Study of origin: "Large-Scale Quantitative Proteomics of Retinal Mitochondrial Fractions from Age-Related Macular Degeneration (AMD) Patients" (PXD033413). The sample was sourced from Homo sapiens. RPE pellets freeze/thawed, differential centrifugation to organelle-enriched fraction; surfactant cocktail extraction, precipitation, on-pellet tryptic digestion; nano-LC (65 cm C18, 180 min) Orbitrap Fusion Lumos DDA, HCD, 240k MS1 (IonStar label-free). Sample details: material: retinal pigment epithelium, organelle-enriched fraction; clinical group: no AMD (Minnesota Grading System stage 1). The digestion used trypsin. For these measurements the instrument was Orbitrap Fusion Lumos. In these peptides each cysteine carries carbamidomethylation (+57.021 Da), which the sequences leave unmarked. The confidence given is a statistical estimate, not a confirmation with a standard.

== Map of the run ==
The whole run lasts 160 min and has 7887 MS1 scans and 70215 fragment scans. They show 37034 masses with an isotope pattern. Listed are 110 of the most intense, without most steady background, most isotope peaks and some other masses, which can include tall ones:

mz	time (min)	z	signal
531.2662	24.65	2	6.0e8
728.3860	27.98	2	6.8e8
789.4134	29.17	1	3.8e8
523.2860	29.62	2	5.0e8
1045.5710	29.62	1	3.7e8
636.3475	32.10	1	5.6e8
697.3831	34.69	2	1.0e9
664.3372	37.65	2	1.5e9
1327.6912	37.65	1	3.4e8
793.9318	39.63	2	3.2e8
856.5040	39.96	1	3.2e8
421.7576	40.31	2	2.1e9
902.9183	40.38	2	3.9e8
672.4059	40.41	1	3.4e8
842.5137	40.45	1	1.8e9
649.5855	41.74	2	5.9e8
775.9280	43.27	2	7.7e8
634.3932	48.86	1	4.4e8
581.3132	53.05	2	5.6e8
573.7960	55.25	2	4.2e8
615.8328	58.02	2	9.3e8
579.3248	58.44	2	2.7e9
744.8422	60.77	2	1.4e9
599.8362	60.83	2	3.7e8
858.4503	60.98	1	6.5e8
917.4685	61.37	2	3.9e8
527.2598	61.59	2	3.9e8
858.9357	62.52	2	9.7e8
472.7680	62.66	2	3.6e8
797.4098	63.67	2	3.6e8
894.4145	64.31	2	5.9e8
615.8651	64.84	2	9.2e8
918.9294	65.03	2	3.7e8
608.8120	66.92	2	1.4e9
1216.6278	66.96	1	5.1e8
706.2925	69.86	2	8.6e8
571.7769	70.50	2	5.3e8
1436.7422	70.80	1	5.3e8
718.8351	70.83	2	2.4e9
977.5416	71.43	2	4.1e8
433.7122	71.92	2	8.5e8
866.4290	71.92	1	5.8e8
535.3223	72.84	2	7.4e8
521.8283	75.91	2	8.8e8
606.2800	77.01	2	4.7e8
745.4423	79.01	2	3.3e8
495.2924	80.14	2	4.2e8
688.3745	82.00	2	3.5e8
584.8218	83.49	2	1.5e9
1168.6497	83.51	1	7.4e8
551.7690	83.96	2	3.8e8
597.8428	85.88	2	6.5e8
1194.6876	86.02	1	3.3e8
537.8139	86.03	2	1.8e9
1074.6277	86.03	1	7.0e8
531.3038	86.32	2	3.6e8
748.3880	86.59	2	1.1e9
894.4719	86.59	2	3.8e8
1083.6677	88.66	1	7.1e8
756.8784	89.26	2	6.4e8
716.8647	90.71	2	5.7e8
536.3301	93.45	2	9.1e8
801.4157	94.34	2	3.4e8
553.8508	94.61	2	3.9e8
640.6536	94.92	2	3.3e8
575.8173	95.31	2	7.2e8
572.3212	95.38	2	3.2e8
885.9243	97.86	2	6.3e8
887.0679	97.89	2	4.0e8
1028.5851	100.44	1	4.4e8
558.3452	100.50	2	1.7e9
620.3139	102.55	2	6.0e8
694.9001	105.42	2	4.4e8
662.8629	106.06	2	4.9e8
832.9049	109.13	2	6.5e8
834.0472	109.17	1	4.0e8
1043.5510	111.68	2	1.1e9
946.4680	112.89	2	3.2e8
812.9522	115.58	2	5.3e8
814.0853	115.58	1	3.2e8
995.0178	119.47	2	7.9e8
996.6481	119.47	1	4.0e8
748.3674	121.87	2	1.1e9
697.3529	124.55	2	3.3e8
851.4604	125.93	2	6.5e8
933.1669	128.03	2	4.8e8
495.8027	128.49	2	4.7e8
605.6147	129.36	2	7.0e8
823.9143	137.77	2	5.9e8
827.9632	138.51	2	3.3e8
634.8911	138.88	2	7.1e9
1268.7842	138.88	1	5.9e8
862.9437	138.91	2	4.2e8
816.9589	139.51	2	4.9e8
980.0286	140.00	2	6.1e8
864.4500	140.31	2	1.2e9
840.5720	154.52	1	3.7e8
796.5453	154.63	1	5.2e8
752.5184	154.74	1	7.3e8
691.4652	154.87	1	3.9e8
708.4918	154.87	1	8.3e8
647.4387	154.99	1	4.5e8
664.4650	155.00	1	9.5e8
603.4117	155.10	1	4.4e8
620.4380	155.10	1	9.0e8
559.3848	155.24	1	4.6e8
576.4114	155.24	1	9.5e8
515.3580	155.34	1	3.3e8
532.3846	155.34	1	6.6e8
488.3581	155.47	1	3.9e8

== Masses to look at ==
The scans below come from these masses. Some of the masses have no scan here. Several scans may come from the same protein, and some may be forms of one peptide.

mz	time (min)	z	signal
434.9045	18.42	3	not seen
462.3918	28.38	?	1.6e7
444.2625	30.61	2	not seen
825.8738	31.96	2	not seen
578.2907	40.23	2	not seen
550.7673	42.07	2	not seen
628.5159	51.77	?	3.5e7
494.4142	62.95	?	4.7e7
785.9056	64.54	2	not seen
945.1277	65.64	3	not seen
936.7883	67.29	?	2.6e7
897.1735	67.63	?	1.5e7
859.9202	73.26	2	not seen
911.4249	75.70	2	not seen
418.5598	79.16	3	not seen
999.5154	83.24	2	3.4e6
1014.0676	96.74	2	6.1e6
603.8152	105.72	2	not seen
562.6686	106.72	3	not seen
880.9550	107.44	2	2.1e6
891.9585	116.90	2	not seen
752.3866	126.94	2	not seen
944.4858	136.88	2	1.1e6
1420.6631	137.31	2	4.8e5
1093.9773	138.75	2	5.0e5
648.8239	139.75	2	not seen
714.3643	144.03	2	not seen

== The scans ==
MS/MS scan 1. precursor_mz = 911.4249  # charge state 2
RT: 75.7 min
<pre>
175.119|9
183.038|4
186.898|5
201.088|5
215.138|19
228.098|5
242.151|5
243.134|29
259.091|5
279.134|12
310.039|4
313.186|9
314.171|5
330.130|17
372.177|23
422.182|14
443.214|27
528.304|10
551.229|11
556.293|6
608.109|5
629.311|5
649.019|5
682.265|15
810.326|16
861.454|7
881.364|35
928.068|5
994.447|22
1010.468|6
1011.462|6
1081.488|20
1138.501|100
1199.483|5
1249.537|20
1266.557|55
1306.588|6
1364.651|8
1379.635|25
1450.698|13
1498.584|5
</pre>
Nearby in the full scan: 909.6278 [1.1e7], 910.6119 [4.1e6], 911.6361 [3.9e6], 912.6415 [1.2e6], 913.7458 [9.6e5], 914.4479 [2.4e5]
Leading candidate: LEEALQGSLAQMESCR
How sure: 0.99
What each peak is:
m/z 175.119: y1
m/z 201.088: int EA
m/z 215.138: a2
m/z 242.151: int LQ
m/z 243.134: b2
m/z 259.091: int EE
m/z 313.186: int ALQ
m/z 314.171: int EAL
m/z 330.130: int EEA
m/z 372.177: b3
m/z 422.182: y3
m/z 443.214: b4
m/z 528.304: a5
m/z 551.229: y4
m/z 556.293: b5
m/z 682.265: y5
m/z 810.326: y6
m/z 881.364: y7
m/z 994.447: y8
m/z 1081.488: y9
m/z 1138.501: y10
m/z 1249.537: y11-17
m/z 1266.557: y11
m/z 1379.635: y12
m/z 1450.698: y13

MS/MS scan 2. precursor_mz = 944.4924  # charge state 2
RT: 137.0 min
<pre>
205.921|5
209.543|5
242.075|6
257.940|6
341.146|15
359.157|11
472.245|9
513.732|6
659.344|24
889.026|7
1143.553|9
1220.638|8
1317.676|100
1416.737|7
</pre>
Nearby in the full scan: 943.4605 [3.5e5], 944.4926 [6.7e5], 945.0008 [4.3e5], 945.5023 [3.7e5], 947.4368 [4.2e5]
Leading candidate: DGSVLVPPALQSYLGTDR
How sure: 0.60
Next best: something unlisted [0.40]
What each peak is:
m/z 242.075: b3-18
m/z 341.146: b4-18
m/z 359.157: b4
m/z 472.245: b5
m/z 659.344: y12^2+
m/z 1220.638: y11
m/z 1317.676: y12
m/z 1416.737: y13

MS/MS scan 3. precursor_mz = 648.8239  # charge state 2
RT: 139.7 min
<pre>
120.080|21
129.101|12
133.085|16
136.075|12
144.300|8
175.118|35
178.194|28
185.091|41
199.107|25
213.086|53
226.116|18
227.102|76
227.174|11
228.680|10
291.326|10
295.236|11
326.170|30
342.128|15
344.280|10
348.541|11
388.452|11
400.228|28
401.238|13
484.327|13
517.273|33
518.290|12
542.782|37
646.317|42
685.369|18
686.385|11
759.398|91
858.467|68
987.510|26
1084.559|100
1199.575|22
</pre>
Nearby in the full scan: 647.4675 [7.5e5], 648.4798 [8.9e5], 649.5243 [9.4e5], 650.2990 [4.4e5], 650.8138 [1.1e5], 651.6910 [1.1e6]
Leading candidate: PDPEVLEAVGDR
How sure: 0.99
What each peak is:
m/z 175.118: y1
m/z 185.091: a2
m/z 199.107: int PE-28
m/z 213.086: b2
m/z 227.102: int PE
m/z 326.170: int PEV
m/z 342.128: int DPE
m/z 517.273: y5
m/z 542.782: y10^2+
m/z 646.317: y6
m/z 759.398: y7
m/z 858.467: y8
m/z 987.510: y9
m/z 1084.559: y10
m/z 1199.575: y11

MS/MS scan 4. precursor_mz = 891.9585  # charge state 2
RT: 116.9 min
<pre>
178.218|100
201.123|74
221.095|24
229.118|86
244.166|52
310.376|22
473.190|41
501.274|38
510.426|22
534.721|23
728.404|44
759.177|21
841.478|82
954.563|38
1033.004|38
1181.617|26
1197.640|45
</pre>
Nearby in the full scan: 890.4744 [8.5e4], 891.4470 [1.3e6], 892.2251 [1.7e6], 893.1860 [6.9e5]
Leading candidate: VEEDLDQILNLGAEPK
How sure: 0.99
What each peak is:
m/z 201.123: a2
m/z 229.118: b2
m/z 244.166: y2
m/z 473.190: b4
m/z 501.274: y5
m/z 728.404: y7
m/z 841.478: y8
m/z 954.563: y9
m/z 1197.640: y11

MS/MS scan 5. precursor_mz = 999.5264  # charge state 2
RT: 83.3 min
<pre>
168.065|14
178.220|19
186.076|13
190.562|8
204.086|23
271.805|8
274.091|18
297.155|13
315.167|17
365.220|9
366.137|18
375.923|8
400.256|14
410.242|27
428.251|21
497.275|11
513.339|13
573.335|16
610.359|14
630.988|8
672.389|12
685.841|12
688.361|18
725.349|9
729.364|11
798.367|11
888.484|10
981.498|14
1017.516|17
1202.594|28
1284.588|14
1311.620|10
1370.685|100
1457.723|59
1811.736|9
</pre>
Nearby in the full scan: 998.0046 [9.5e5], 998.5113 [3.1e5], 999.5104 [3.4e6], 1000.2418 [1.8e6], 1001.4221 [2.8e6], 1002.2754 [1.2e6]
Leading candidate: LSLGGISPAGQETVDANLQK
How sure: 0.90
What each peak is:
m/z 315.167: int SLGG
m/z 400.256: a5
m/z 410.242: b5-18
m/z 428.251: b5
m/z 573.335: y5
m/z 610.359: b7-18
m/z 685.841: y13^2+
m/z 688.361: y6
m/z 729.364: y14^2+
m/z 888.484: y8
m/z 1017.516: y9
m/z 1202.594: y11
m/z 1370.685: y13
m/z 1457.723: y14

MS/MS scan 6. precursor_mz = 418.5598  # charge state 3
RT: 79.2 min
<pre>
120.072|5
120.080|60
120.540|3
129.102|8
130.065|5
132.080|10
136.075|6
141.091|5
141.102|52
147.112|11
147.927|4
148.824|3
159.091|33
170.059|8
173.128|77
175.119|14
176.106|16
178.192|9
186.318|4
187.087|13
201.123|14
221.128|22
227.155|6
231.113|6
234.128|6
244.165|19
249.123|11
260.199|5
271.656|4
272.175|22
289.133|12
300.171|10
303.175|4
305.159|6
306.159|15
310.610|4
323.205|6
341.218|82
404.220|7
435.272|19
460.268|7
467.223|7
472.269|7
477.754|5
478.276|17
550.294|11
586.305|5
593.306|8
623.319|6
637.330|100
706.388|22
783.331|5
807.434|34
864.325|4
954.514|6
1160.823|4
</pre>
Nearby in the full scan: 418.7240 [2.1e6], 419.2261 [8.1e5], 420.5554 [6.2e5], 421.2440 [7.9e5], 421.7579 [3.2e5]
Leading candidate: LWFTLDHPPK
How sure: 0.99
What each peak is:
m/z 120.080: Imm-F
m/z 129.102: y1-18
m/z 147.112: y1
m/z 159.091: Imm-W
m/z 244.165: y2
m/z 272.175: a2
m/z 300.171: b2
m/z 323.205: y3-18
m/z 341.218: y3
m/z 404.220: y7^2+
m/z 460.268: y4-18
m/z 467.223: int TLDH
m/z 477.754: y8^2+
m/z 478.276: y4
m/z 593.306: y5
m/z 706.388: y6
m/z 807.434: y7
m/z 954.514: y8

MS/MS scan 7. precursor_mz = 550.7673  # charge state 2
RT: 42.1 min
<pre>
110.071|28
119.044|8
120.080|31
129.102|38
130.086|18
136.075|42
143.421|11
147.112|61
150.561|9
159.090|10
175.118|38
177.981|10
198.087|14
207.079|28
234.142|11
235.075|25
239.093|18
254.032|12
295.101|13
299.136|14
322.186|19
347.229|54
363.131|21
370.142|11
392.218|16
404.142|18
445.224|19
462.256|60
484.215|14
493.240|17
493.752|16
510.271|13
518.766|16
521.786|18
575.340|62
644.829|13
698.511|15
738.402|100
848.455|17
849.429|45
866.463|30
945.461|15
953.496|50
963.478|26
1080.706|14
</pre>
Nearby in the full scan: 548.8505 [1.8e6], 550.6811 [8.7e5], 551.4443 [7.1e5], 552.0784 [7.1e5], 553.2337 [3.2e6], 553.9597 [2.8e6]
Leading candidate: M(ox)SQYLDSLK
How sure: 0.99
What each peak is:
m/z 129.102: y1-18
m/z 130.086: y1-17
m/z 136.075: Imm-Y
m/z 147.112: y1
m/z 207.079: a2
m/z 235.075: b2
m/z 299.136: b3-64
m/z 347.229: y3
m/z 363.131: b3
m/z 445.224: y4-17
m/z 462.256: y4
m/z 518.766: p-64^2+
m/z 575.340: y5
m/z 738.402: y6
m/z 848.455: y7-18
m/z 849.429: y7-17
m/z 866.463: y7
m/z 953.496: y8

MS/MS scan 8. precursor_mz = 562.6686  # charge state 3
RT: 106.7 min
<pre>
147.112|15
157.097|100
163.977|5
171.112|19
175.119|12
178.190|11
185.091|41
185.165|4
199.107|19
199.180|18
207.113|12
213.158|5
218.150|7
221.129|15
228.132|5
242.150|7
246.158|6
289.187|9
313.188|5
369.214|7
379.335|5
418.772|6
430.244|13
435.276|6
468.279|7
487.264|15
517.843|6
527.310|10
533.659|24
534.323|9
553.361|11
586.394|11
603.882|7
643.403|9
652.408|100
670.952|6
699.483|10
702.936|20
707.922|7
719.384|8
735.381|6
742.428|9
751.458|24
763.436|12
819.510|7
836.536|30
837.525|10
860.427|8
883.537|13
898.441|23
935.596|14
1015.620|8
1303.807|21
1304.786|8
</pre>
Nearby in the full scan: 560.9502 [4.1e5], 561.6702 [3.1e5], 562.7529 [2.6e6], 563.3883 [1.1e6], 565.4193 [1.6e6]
Leading candidate: SPPTPTGLVHLVVVAAK
How sure: 0.99
What each peak is:
m/z 147.112: y1
m/z 157.097: a2
m/z 171.112: int GL
m/z 185.091: b2
m/z 185.165: int LV-28
m/z 199.107: int PT
m/z 213.158: int LV
m/z 218.150: y2
m/z 242.150: int VAA
m/z 289.187: y3
m/z 369.214: int PTGL
m/z 418.772: y8^2+
m/z 468.279: int PTGLV
m/z 533.659: y16^3+
m/z 553.361: y11^2+
m/z 586.394: y6
m/z 603.882: y12^2+
m/z 643.403: y13-18^2+
m/z 652.408: y13^2+
m/z 699.483: y7
m/z 702.936: y14^2+
m/z 751.458: y15^2+
m/z 819.510: y8-17
m/z 836.536: y8
m/z 935.596: y9
m/z 1303.807: y13

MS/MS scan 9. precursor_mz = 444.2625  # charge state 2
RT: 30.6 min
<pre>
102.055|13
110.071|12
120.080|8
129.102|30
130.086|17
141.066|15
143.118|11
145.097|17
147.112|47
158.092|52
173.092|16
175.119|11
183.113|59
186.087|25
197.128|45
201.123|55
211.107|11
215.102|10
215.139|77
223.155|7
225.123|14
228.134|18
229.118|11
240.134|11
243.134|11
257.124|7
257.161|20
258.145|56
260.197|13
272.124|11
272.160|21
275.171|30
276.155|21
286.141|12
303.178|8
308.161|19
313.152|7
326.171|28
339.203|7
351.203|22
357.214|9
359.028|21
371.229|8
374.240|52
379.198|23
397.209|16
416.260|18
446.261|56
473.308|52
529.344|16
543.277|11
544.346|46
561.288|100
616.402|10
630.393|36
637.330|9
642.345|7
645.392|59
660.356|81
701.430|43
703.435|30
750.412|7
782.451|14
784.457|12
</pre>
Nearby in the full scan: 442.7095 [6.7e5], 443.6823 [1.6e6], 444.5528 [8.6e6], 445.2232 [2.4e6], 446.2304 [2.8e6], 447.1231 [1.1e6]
Leading candidate: ELTAVVQK
How sure: 0.90
What each peak is:
m/z 102.055: a1
m/z 129.102: y1-18
m/z 130.086: y1-17
m/z 147.112: y1
m/z 215.139: a2
m/z 225.123: b2-18
m/z 243.134: b2
m/z 257.161: y2-18
m/z 258.145: y2-17
m/z 272.160: int TAV
m/z 275.171: y2
m/z 326.171: b3-18
m/z 357.214: y3-17
m/z 371.229: y7-17^2+
m/z 374.240: y3
m/z 397.209: b4-18
m/z 473.308: y4
m/z 544.346: y5
m/z 645.392: y6

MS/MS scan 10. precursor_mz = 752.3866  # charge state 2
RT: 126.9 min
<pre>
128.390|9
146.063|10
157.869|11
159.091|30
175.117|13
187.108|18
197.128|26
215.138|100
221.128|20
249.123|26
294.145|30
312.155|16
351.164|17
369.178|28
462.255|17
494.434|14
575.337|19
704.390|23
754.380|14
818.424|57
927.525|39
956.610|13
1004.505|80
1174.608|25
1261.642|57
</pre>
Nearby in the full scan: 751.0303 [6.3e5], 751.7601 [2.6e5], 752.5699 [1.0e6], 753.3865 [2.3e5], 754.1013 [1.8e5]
Leading candidate: EISGLWNELDSLK
How sure: 0.99
What each peak is:
m/z 159.091: Imm-W
m/z 215.138: a2
m/z 312.155: b3-18
m/z 369.178: b4-18
m/z 462.255: y4
m/z 575.337: y5
m/z 704.390: y6
m/z 818.424: y7
m/z 1004.505: y8
m/z 1174.608: y10
m/z 1261.642: y11

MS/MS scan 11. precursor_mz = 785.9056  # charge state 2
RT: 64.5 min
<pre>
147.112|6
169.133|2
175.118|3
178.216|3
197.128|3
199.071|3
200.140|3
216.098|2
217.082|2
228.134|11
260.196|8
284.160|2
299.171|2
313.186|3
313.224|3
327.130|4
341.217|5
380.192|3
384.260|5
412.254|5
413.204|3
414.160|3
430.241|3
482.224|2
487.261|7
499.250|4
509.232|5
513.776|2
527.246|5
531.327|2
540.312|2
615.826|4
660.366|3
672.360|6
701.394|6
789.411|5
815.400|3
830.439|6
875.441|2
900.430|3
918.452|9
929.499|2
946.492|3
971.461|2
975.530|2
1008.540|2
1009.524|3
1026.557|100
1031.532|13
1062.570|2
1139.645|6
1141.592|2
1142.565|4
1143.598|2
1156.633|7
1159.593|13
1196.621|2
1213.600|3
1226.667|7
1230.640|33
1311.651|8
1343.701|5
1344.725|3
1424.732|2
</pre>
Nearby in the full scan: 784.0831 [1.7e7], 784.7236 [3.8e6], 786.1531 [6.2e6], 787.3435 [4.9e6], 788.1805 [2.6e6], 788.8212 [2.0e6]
Leading candidate: AGSESLPVETLGPASR
How sure: 0.99
What each peak is:
m/z 169.133: int PV-28
m/z 175.118: y1
m/z 197.128: int PV
m/z 199.071: int SE-18
m/z 216.098: b3
m/z 217.082: int SE
m/z 327.130: b4-18
m/z 414.160: b5-18
m/z 430.241: y4
m/z 487.261: y5
m/z 513.776: y10^2+
m/z 527.246: b6-18
m/z 701.394: y7
m/z 830.439: y8
m/z 929.499: y9
m/z 971.461: b10
m/z 1008.540: y10-18
m/z 1009.524: y10-17
m/z 1026.557: y10
m/z 1139.645: y11
m/z 1141.592: b12
m/z 1226.667: y12
m/z 1424.732: y14-18

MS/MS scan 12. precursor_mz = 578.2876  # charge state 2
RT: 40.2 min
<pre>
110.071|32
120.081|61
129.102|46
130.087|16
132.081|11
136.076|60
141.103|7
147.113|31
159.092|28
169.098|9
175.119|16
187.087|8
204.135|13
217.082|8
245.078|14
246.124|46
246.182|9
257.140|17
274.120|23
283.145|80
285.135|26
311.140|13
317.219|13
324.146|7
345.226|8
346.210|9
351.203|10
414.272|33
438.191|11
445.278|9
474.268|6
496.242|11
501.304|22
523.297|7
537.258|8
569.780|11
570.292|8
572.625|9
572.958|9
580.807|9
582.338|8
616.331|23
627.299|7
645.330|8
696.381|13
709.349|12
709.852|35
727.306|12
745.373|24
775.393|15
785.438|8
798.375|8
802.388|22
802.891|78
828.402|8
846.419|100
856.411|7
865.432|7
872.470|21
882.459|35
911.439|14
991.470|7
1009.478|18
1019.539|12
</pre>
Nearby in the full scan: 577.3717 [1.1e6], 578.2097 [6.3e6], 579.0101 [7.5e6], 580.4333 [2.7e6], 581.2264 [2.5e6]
Leading candidate: SWWNHVAQK
How sure: 0.99
What each peak is:
m/z 110.071: Imm-H
m/z 129.102: y1-18
m/z 130.087: y1-17
m/z 147.113: y1
m/z 159.092: Imm-W
m/z 246.124: a2
m/z 274.120: b2
m/z 346.210: y3
m/z 438.191: int WNH
m/z 445.278: y4
m/z 537.258: int WNHV
m/z 569.780: p-17^2+
m/z 582.338: y5
m/z 696.381: y6
m/z 865.432: y7-17
m/z 882.459: y7
Apparently also in the isolation window: FYTEDSPGLK, 2+, precursor 578.78. Ions: b2 311.140, y3 317.219, y4 414.272, y5 501.304, y6 616.331, y7 745.373, y8 846.419

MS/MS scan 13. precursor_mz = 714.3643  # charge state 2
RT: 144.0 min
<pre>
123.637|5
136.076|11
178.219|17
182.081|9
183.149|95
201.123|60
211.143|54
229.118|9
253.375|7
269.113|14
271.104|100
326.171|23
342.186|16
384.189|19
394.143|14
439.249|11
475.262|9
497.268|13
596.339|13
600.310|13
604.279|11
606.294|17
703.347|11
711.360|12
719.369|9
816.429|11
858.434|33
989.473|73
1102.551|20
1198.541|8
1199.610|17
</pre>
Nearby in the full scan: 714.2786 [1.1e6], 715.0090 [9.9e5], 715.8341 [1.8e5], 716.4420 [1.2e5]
Leading candidate: DLPIMFDVLIHD
How sure: 0.99
What each peak is:
m/z 183.149: int LP-28
m/z 201.123: a2
m/z 211.143: int LP
m/z 229.118: b2
m/z 271.104: y2
m/z 326.171: b3
m/z 342.186: int PIM
m/z 384.189: y3
m/z 394.143: int MFD
m/z 439.249: b4
m/z 497.268: y4
m/z 596.339: y5
m/z 600.310: y10^2+
m/z 604.279: int PIMFD
m/z 703.347: int PIMFDV
m/z 711.360: y6
m/z 858.434: y7
m/z 989.473: y8
m/z 1102.551: y9
m/z 1199.610: y10

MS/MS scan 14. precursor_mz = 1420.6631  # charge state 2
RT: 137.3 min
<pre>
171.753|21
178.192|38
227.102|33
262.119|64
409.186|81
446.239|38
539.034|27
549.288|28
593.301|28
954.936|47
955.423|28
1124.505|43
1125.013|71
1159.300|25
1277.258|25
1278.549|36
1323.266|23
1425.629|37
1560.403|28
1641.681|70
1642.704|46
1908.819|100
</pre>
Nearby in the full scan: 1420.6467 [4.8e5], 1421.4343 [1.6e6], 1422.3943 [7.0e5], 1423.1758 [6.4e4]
Leading candidate: FNFLAPELPAVSEFSTSETMGHSADR
How sure: 0.90
What each peak is:
m/z 227.102: int PE
m/z 262.119: b2
m/z 409.186: b3
m/z 446.239: int NFLA
m/z 593.301: b5
m/z 954.936: y18^2+
m/z 1124.505: y21^2+
m/z 1125.013: y21^2+ 13C
m/z 1278.549: y12
m/z 1425.629: y13
m/z 1641.681: y15
m/z 1908.819: y18

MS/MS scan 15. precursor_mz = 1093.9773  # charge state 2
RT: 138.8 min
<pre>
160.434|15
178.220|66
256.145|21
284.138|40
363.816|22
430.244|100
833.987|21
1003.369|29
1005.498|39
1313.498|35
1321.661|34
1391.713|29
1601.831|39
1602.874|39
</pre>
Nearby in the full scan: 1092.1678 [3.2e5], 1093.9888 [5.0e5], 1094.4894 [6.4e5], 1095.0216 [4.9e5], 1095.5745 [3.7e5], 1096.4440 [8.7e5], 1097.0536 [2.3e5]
Leading candidate: (pyro)-QDSPYYEHFYMALEPWK
How sure: 0.90
What each peak is:
m/z 430.244: y3
m/z 1003.369: b8
m/z 1313.498: b10
m/z 1321.661: y10

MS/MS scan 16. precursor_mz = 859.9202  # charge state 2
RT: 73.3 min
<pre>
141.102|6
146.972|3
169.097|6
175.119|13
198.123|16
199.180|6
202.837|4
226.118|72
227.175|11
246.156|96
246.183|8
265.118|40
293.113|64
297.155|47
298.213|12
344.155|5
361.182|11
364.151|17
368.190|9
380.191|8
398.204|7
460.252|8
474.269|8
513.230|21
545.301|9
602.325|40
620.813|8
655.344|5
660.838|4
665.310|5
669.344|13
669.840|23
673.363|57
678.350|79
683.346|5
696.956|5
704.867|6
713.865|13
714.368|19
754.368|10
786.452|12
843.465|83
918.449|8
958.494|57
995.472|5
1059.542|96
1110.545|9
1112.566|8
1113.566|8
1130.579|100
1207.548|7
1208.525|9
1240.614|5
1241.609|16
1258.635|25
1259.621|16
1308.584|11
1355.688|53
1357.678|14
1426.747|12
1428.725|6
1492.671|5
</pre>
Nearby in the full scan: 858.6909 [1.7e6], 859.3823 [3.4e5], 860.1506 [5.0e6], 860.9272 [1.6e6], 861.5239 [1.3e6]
Leading candidate: YEAPQATDGLAGALDAR
How sure: 0.99
What each peak is:
m/z 141.102: int AP-28
m/z 169.097: int AP
m/z 175.119: y1
m/z 198.123: int PQ-28
m/z 226.118: int PQ
m/z 246.156: y2
m/z 265.118: a2
m/z 293.113: b2
m/z 297.155: int APQ
m/z 344.155: y3-17
m/z 361.182: y3
m/z 364.151: b3
m/z 368.190: int APQA
m/z 398.204: int PQAT
m/z 474.269: y4
m/z 513.230: int PQATD
m/z 545.301: y5
m/z 602.325: y6
m/z 620.813: y13-18^2+
m/z 669.344: y14-18^2+
m/z 669.840: y14-17^2+
m/z 673.363: y7
m/z 678.350: y14^2+
m/z 704.867: y15-18^2+
m/z 713.865: y15^2+
m/z 714.368: y15^2+ 13C
m/z 786.452: y8
m/z 843.465: y9
m/z 958.494: y10
m/z 1059.542: y11
m/z 1112.566: y12-18
m/z 1113.566: y12-18 13C
m/z 1130.579: y12
m/z 1241.609: y13-17
m/z 1258.635: y13
m/z 1355.688: y14

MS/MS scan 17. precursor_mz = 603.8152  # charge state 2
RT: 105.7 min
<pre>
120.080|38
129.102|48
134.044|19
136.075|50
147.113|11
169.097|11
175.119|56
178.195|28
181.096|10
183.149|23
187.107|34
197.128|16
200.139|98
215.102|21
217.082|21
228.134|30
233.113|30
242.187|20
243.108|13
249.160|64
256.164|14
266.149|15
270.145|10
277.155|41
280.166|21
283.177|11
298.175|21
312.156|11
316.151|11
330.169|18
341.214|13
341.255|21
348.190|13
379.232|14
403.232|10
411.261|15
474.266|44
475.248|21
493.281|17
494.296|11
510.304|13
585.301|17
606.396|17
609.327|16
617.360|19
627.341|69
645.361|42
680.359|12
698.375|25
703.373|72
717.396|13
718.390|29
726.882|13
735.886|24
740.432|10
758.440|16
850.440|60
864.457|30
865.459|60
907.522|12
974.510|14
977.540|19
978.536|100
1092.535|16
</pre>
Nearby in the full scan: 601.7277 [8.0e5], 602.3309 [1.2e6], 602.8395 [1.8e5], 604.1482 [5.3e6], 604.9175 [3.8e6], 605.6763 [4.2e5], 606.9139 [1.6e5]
Leading candidate: YIAPTVLTDVD
How sure: 0.99
What each peak is:
m/z 134.044: y1
m/z 136.075: Imm-Y
m/z 215.102: y2-18
m/z 233.113: y2
m/z 249.160: a2
m/z 270.145: int APT
m/z 277.155: b2
m/z 280.166: int PTV-18
m/z 298.175: int PTV
m/z 316.151: int TDV
m/z 348.190: b3
m/z 411.261: int PTVL
m/z 617.360: a6
m/z 627.341: b6-18
m/z 645.361: b6
m/z 740.432: b7-18
m/z 758.440: b7
m/z 974.510: b9

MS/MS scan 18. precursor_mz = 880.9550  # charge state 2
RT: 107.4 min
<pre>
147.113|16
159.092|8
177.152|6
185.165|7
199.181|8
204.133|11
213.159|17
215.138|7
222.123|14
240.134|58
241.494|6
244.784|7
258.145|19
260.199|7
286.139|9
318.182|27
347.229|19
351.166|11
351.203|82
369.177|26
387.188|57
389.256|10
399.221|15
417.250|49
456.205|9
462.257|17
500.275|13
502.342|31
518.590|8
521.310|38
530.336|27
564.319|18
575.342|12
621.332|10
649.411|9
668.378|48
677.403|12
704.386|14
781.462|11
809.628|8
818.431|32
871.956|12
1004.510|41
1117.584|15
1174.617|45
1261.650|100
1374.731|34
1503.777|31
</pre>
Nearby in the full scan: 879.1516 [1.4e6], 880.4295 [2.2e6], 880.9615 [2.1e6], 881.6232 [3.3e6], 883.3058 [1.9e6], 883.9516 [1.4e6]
Against scan 10, this peptide measures about 257.14 Da heavier. Shared peaks include scan 10's y4, y5, y6, y7, y8, y10 and y11.
Leading candidate: EKEISGLWNELDSLK
How sure: 0.99
What each peak is:
m/z 147.113: y1
m/z 159.092: Imm-W
m/z 240.134: b2-18
m/z 258.145: b2
m/z 260.199: y2
m/z 347.229: y3
m/z 369.177: b3-18
m/z 387.188: b3
m/z 462.257: y4
m/z 500.275: b4
m/z 575.342: y5
m/z 704.386: y6
m/z 818.431: y7
m/z 871.956: p-18^2+
m/z 1004.510: y8
m/z 1117.584: y9
m/z 1174.617: y10
m/z 1261.650: y11
m/z 1374.731: y12
m/z 1503.777: y13

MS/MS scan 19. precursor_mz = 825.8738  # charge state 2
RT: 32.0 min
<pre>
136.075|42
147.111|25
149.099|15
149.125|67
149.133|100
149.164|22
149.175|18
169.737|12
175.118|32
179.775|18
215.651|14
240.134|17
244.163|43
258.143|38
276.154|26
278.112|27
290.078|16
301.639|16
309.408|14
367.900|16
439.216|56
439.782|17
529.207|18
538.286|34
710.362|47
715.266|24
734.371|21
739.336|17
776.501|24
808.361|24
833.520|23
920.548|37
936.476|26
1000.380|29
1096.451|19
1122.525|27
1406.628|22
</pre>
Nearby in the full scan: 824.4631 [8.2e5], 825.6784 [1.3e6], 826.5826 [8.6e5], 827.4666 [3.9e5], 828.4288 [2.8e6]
Leading candidate: CQ(-nh3)KEDANGNIVYEK
How sure: 0.75
Next best: something unlisted [0.25]
What each peak is:
m/z 136.075: Imm-Y
m/z 147.111: y1
m/z 258.143: y2-18
m/z 276.154: y2
m/z 439.216: y3
m/z 529.207: b4
m/z 538.286: y4
m/z 715.266: b6
m/z 936.476: y8
m/z 1000.380: b9
m/z 1096.451: b10-17
m/z 1122.525: y10

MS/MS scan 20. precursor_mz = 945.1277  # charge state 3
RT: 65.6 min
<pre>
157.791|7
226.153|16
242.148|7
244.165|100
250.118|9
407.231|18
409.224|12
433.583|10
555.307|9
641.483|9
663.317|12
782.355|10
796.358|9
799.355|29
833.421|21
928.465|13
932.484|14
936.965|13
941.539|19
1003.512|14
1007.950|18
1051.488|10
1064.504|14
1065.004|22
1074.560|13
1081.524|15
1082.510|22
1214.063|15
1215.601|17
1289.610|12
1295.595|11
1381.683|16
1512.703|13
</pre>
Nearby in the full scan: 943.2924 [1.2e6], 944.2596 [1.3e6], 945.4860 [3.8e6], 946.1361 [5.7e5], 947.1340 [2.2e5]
Leading candidate: KEGGQYGLVAACAAGGQGHAMIVEAYPK
How sure: 0.90
What each peak is:
m/z 226.153: y2-18
m/z 242.148: int VAA
m/z 244.165: y2
m/z 407.231: y3
m/z 663.317: b6
m/z 833.421: b8
m/z 932.484: b9
m/z 1003.512: b10
m/z 1007.950: b21^2+
m/z 1064.504: b22^2+
m/z 1065.004: b22^2+ 13C
m/z 1074.560: b11
m/z 1214.063: b25^2+
m/z 1215.601: y11
m/z 1295.595: b26^2+

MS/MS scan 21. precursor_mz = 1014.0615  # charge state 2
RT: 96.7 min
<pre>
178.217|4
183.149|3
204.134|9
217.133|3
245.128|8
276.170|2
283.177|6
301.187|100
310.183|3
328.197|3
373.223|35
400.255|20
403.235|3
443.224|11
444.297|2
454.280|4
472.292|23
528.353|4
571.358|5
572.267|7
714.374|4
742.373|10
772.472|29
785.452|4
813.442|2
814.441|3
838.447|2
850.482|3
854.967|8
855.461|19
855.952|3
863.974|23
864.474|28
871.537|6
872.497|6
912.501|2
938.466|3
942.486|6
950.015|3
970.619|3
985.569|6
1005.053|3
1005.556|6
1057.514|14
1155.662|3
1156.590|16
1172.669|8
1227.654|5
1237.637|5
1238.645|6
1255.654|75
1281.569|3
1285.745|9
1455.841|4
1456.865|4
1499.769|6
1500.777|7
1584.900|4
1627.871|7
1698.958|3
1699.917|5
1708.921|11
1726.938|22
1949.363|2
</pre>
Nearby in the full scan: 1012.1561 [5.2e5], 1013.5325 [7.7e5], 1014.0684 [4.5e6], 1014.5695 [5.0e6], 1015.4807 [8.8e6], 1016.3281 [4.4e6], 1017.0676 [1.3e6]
Leading candidate: KAQDEGLLSDVVPFKVPGK
How sure: 0.99
What each peak is:
m/z 204.134: y2
m/z 217.133: int PF-28
m/z 245.128: int PF
m/z 276.170: int FK
m/z 283.177: y3-18
m/z 301.187: y3
m/z 310.183: b3-18
m/z 328.197: b3
m/z 373.223: int PFK
m/z 400.255: y4
m/z 443.224: b4
m/z 472.292: int VPFK
m/z 528.353: y5
m/z 572.267: b5
m/z 714.374: a7
m/z 742.373: b7
m/z 772.472: y7
m/z 814.441: b15^2+
m/z 854.967: b16-18^2+
m/z 855.461: b8
m/z 863.974: b16^2+
m/z 864.474: b16^2+ 13C
m/z 871.537: y8
m/z 912.501: b17^2+
m/z 942.486: b9
m/z 950.015: y18^2+
m/z 970.619: y9
m/z 1005.053: p-18^2+
m/z 1005.556: p-17^2+
m/z 1057.514: b10
m/z 1156.590: b11
m/z 1172.669: y11
m/z 1227.654: a12
m/z 1237.637: b12-18
m/z 1238.645: b12-18 13C
m/z 1255.654: b12
m/z 1285.745: y12
m/z 1455.841: y14
m/z 1499.769: b14
m/z 1500.777: b14 13C
m/z 1584.900: y15
m/z 1627.871: b15
m/z 1699.917: y16
m/z 1708.921: b16-18
m/z 1726.938: b16

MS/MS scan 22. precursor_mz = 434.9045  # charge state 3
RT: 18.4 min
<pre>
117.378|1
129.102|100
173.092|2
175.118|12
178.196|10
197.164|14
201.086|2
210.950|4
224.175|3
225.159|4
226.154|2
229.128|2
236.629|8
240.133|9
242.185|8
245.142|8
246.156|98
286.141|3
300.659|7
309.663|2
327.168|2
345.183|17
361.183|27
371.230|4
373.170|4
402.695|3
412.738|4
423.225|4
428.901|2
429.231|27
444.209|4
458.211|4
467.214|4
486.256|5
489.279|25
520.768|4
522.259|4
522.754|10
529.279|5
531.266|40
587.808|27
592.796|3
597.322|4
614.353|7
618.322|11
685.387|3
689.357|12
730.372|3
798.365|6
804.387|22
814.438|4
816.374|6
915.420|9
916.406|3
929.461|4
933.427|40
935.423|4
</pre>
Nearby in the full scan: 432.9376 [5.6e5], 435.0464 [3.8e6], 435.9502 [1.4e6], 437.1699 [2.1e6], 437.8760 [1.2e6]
Leading candidate: KLSEGDGAEKLR
How sure: 0.90
What each peak is:
m/z 175.118: y1
m/z 224.175: b2-18
m/z 225.159: b2-17
m/z 242.185: b2
m/z 371.230: int EKL
m/z 423.225: y8^2+
m/z 428.901: p-18^3+
m/z 429.231: p-17^3+
m/z 444.209: b9^2+
m/z 522.259: y10-18^2+
m/z 522.754: y10-17^2+
m/z 531.266: y10^2+
m/z 587.808: y11^2+

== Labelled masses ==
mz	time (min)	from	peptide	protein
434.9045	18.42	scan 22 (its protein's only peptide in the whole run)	KLSEGDGAEKLR	GLP2R (rests on one peptide)
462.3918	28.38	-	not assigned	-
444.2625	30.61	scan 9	ELTAVVQK	-
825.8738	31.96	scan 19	CQ(-nh3)KEDANGNIVYEK (uncertain)	GPNMB, if the peptide is right
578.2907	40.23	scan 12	SWWNHVAQK	FADS3
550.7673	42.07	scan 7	M(ox)SQYLDSLK	CYB5R1
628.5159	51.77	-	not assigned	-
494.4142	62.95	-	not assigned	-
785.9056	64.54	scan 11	AGSESLPVETLGPASR	PBXIP1
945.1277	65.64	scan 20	KEGGQYGLVAACAAGGQGHAMIVEAYPK	HADHB
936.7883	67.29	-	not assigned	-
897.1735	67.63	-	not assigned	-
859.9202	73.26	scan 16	YEAPQATDGLAGALDAR	TOM1
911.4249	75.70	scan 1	LEEALQGSLAQMESCR	P3H3
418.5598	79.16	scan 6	LWFTLDHPPK	CYB5R1
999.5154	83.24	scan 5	LSLGGISPAGQETVDANLQK	MTX3
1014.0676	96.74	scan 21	KAQDEGLLSDVVPFKVPGK	HADHB
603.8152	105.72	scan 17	YIAPTVLTDVD	ALDH3A2
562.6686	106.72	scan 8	SPPTPTGLVHLVVVAAK	KIAA2013
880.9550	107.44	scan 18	EKEISGLWNELDSLK	KTN1
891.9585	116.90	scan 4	VEEDLDQILNLGAEPK	HS1BP3
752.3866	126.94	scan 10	EISGLWNELDSLK	KTN1
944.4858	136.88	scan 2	DGSVLVPPALQSYLGTDR (uncertain)	SARS2, if the peptide is right
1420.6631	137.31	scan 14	FNFLAPELPAVSEFSTSETMGHSADR	HADHB
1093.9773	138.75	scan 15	(pyro)-QDSPYYEHFYMALEPWK	POGLUT3
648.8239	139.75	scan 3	PDPEVLEAVGDR	PBXIP1
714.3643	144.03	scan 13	DLPIMFDVLIHD	GPNMB

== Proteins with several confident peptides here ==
- Scans 3 and 11: 2 peptides of Pre-B-cell leukemia transcription factor-interacting protein 1 (PBXIP1, Q96AQ6). These scans cover residues 14-29 and 234-245 of its 731 residues.
- Scans 6 and 7: 2 peptides of NADH-cytochrome b5 reductase 1 (CYB5R1, Q9UHQ9). These scans cover residues 131-139 and 239-248 of its 305 residues.
- Scans 10 and 18: 2 peptides of Kinectin (KTN1, Q86UP2). These scans cover residues 1005-1019 of its 1357 residues.
- Scans 14, 20 and 21: 3 peptides of Trifunctional enzyme subunit beta, mitochondrial (HADHB, P55084). These scans cover residues 204-229, 254-272 and 447-474 of its 474 residues.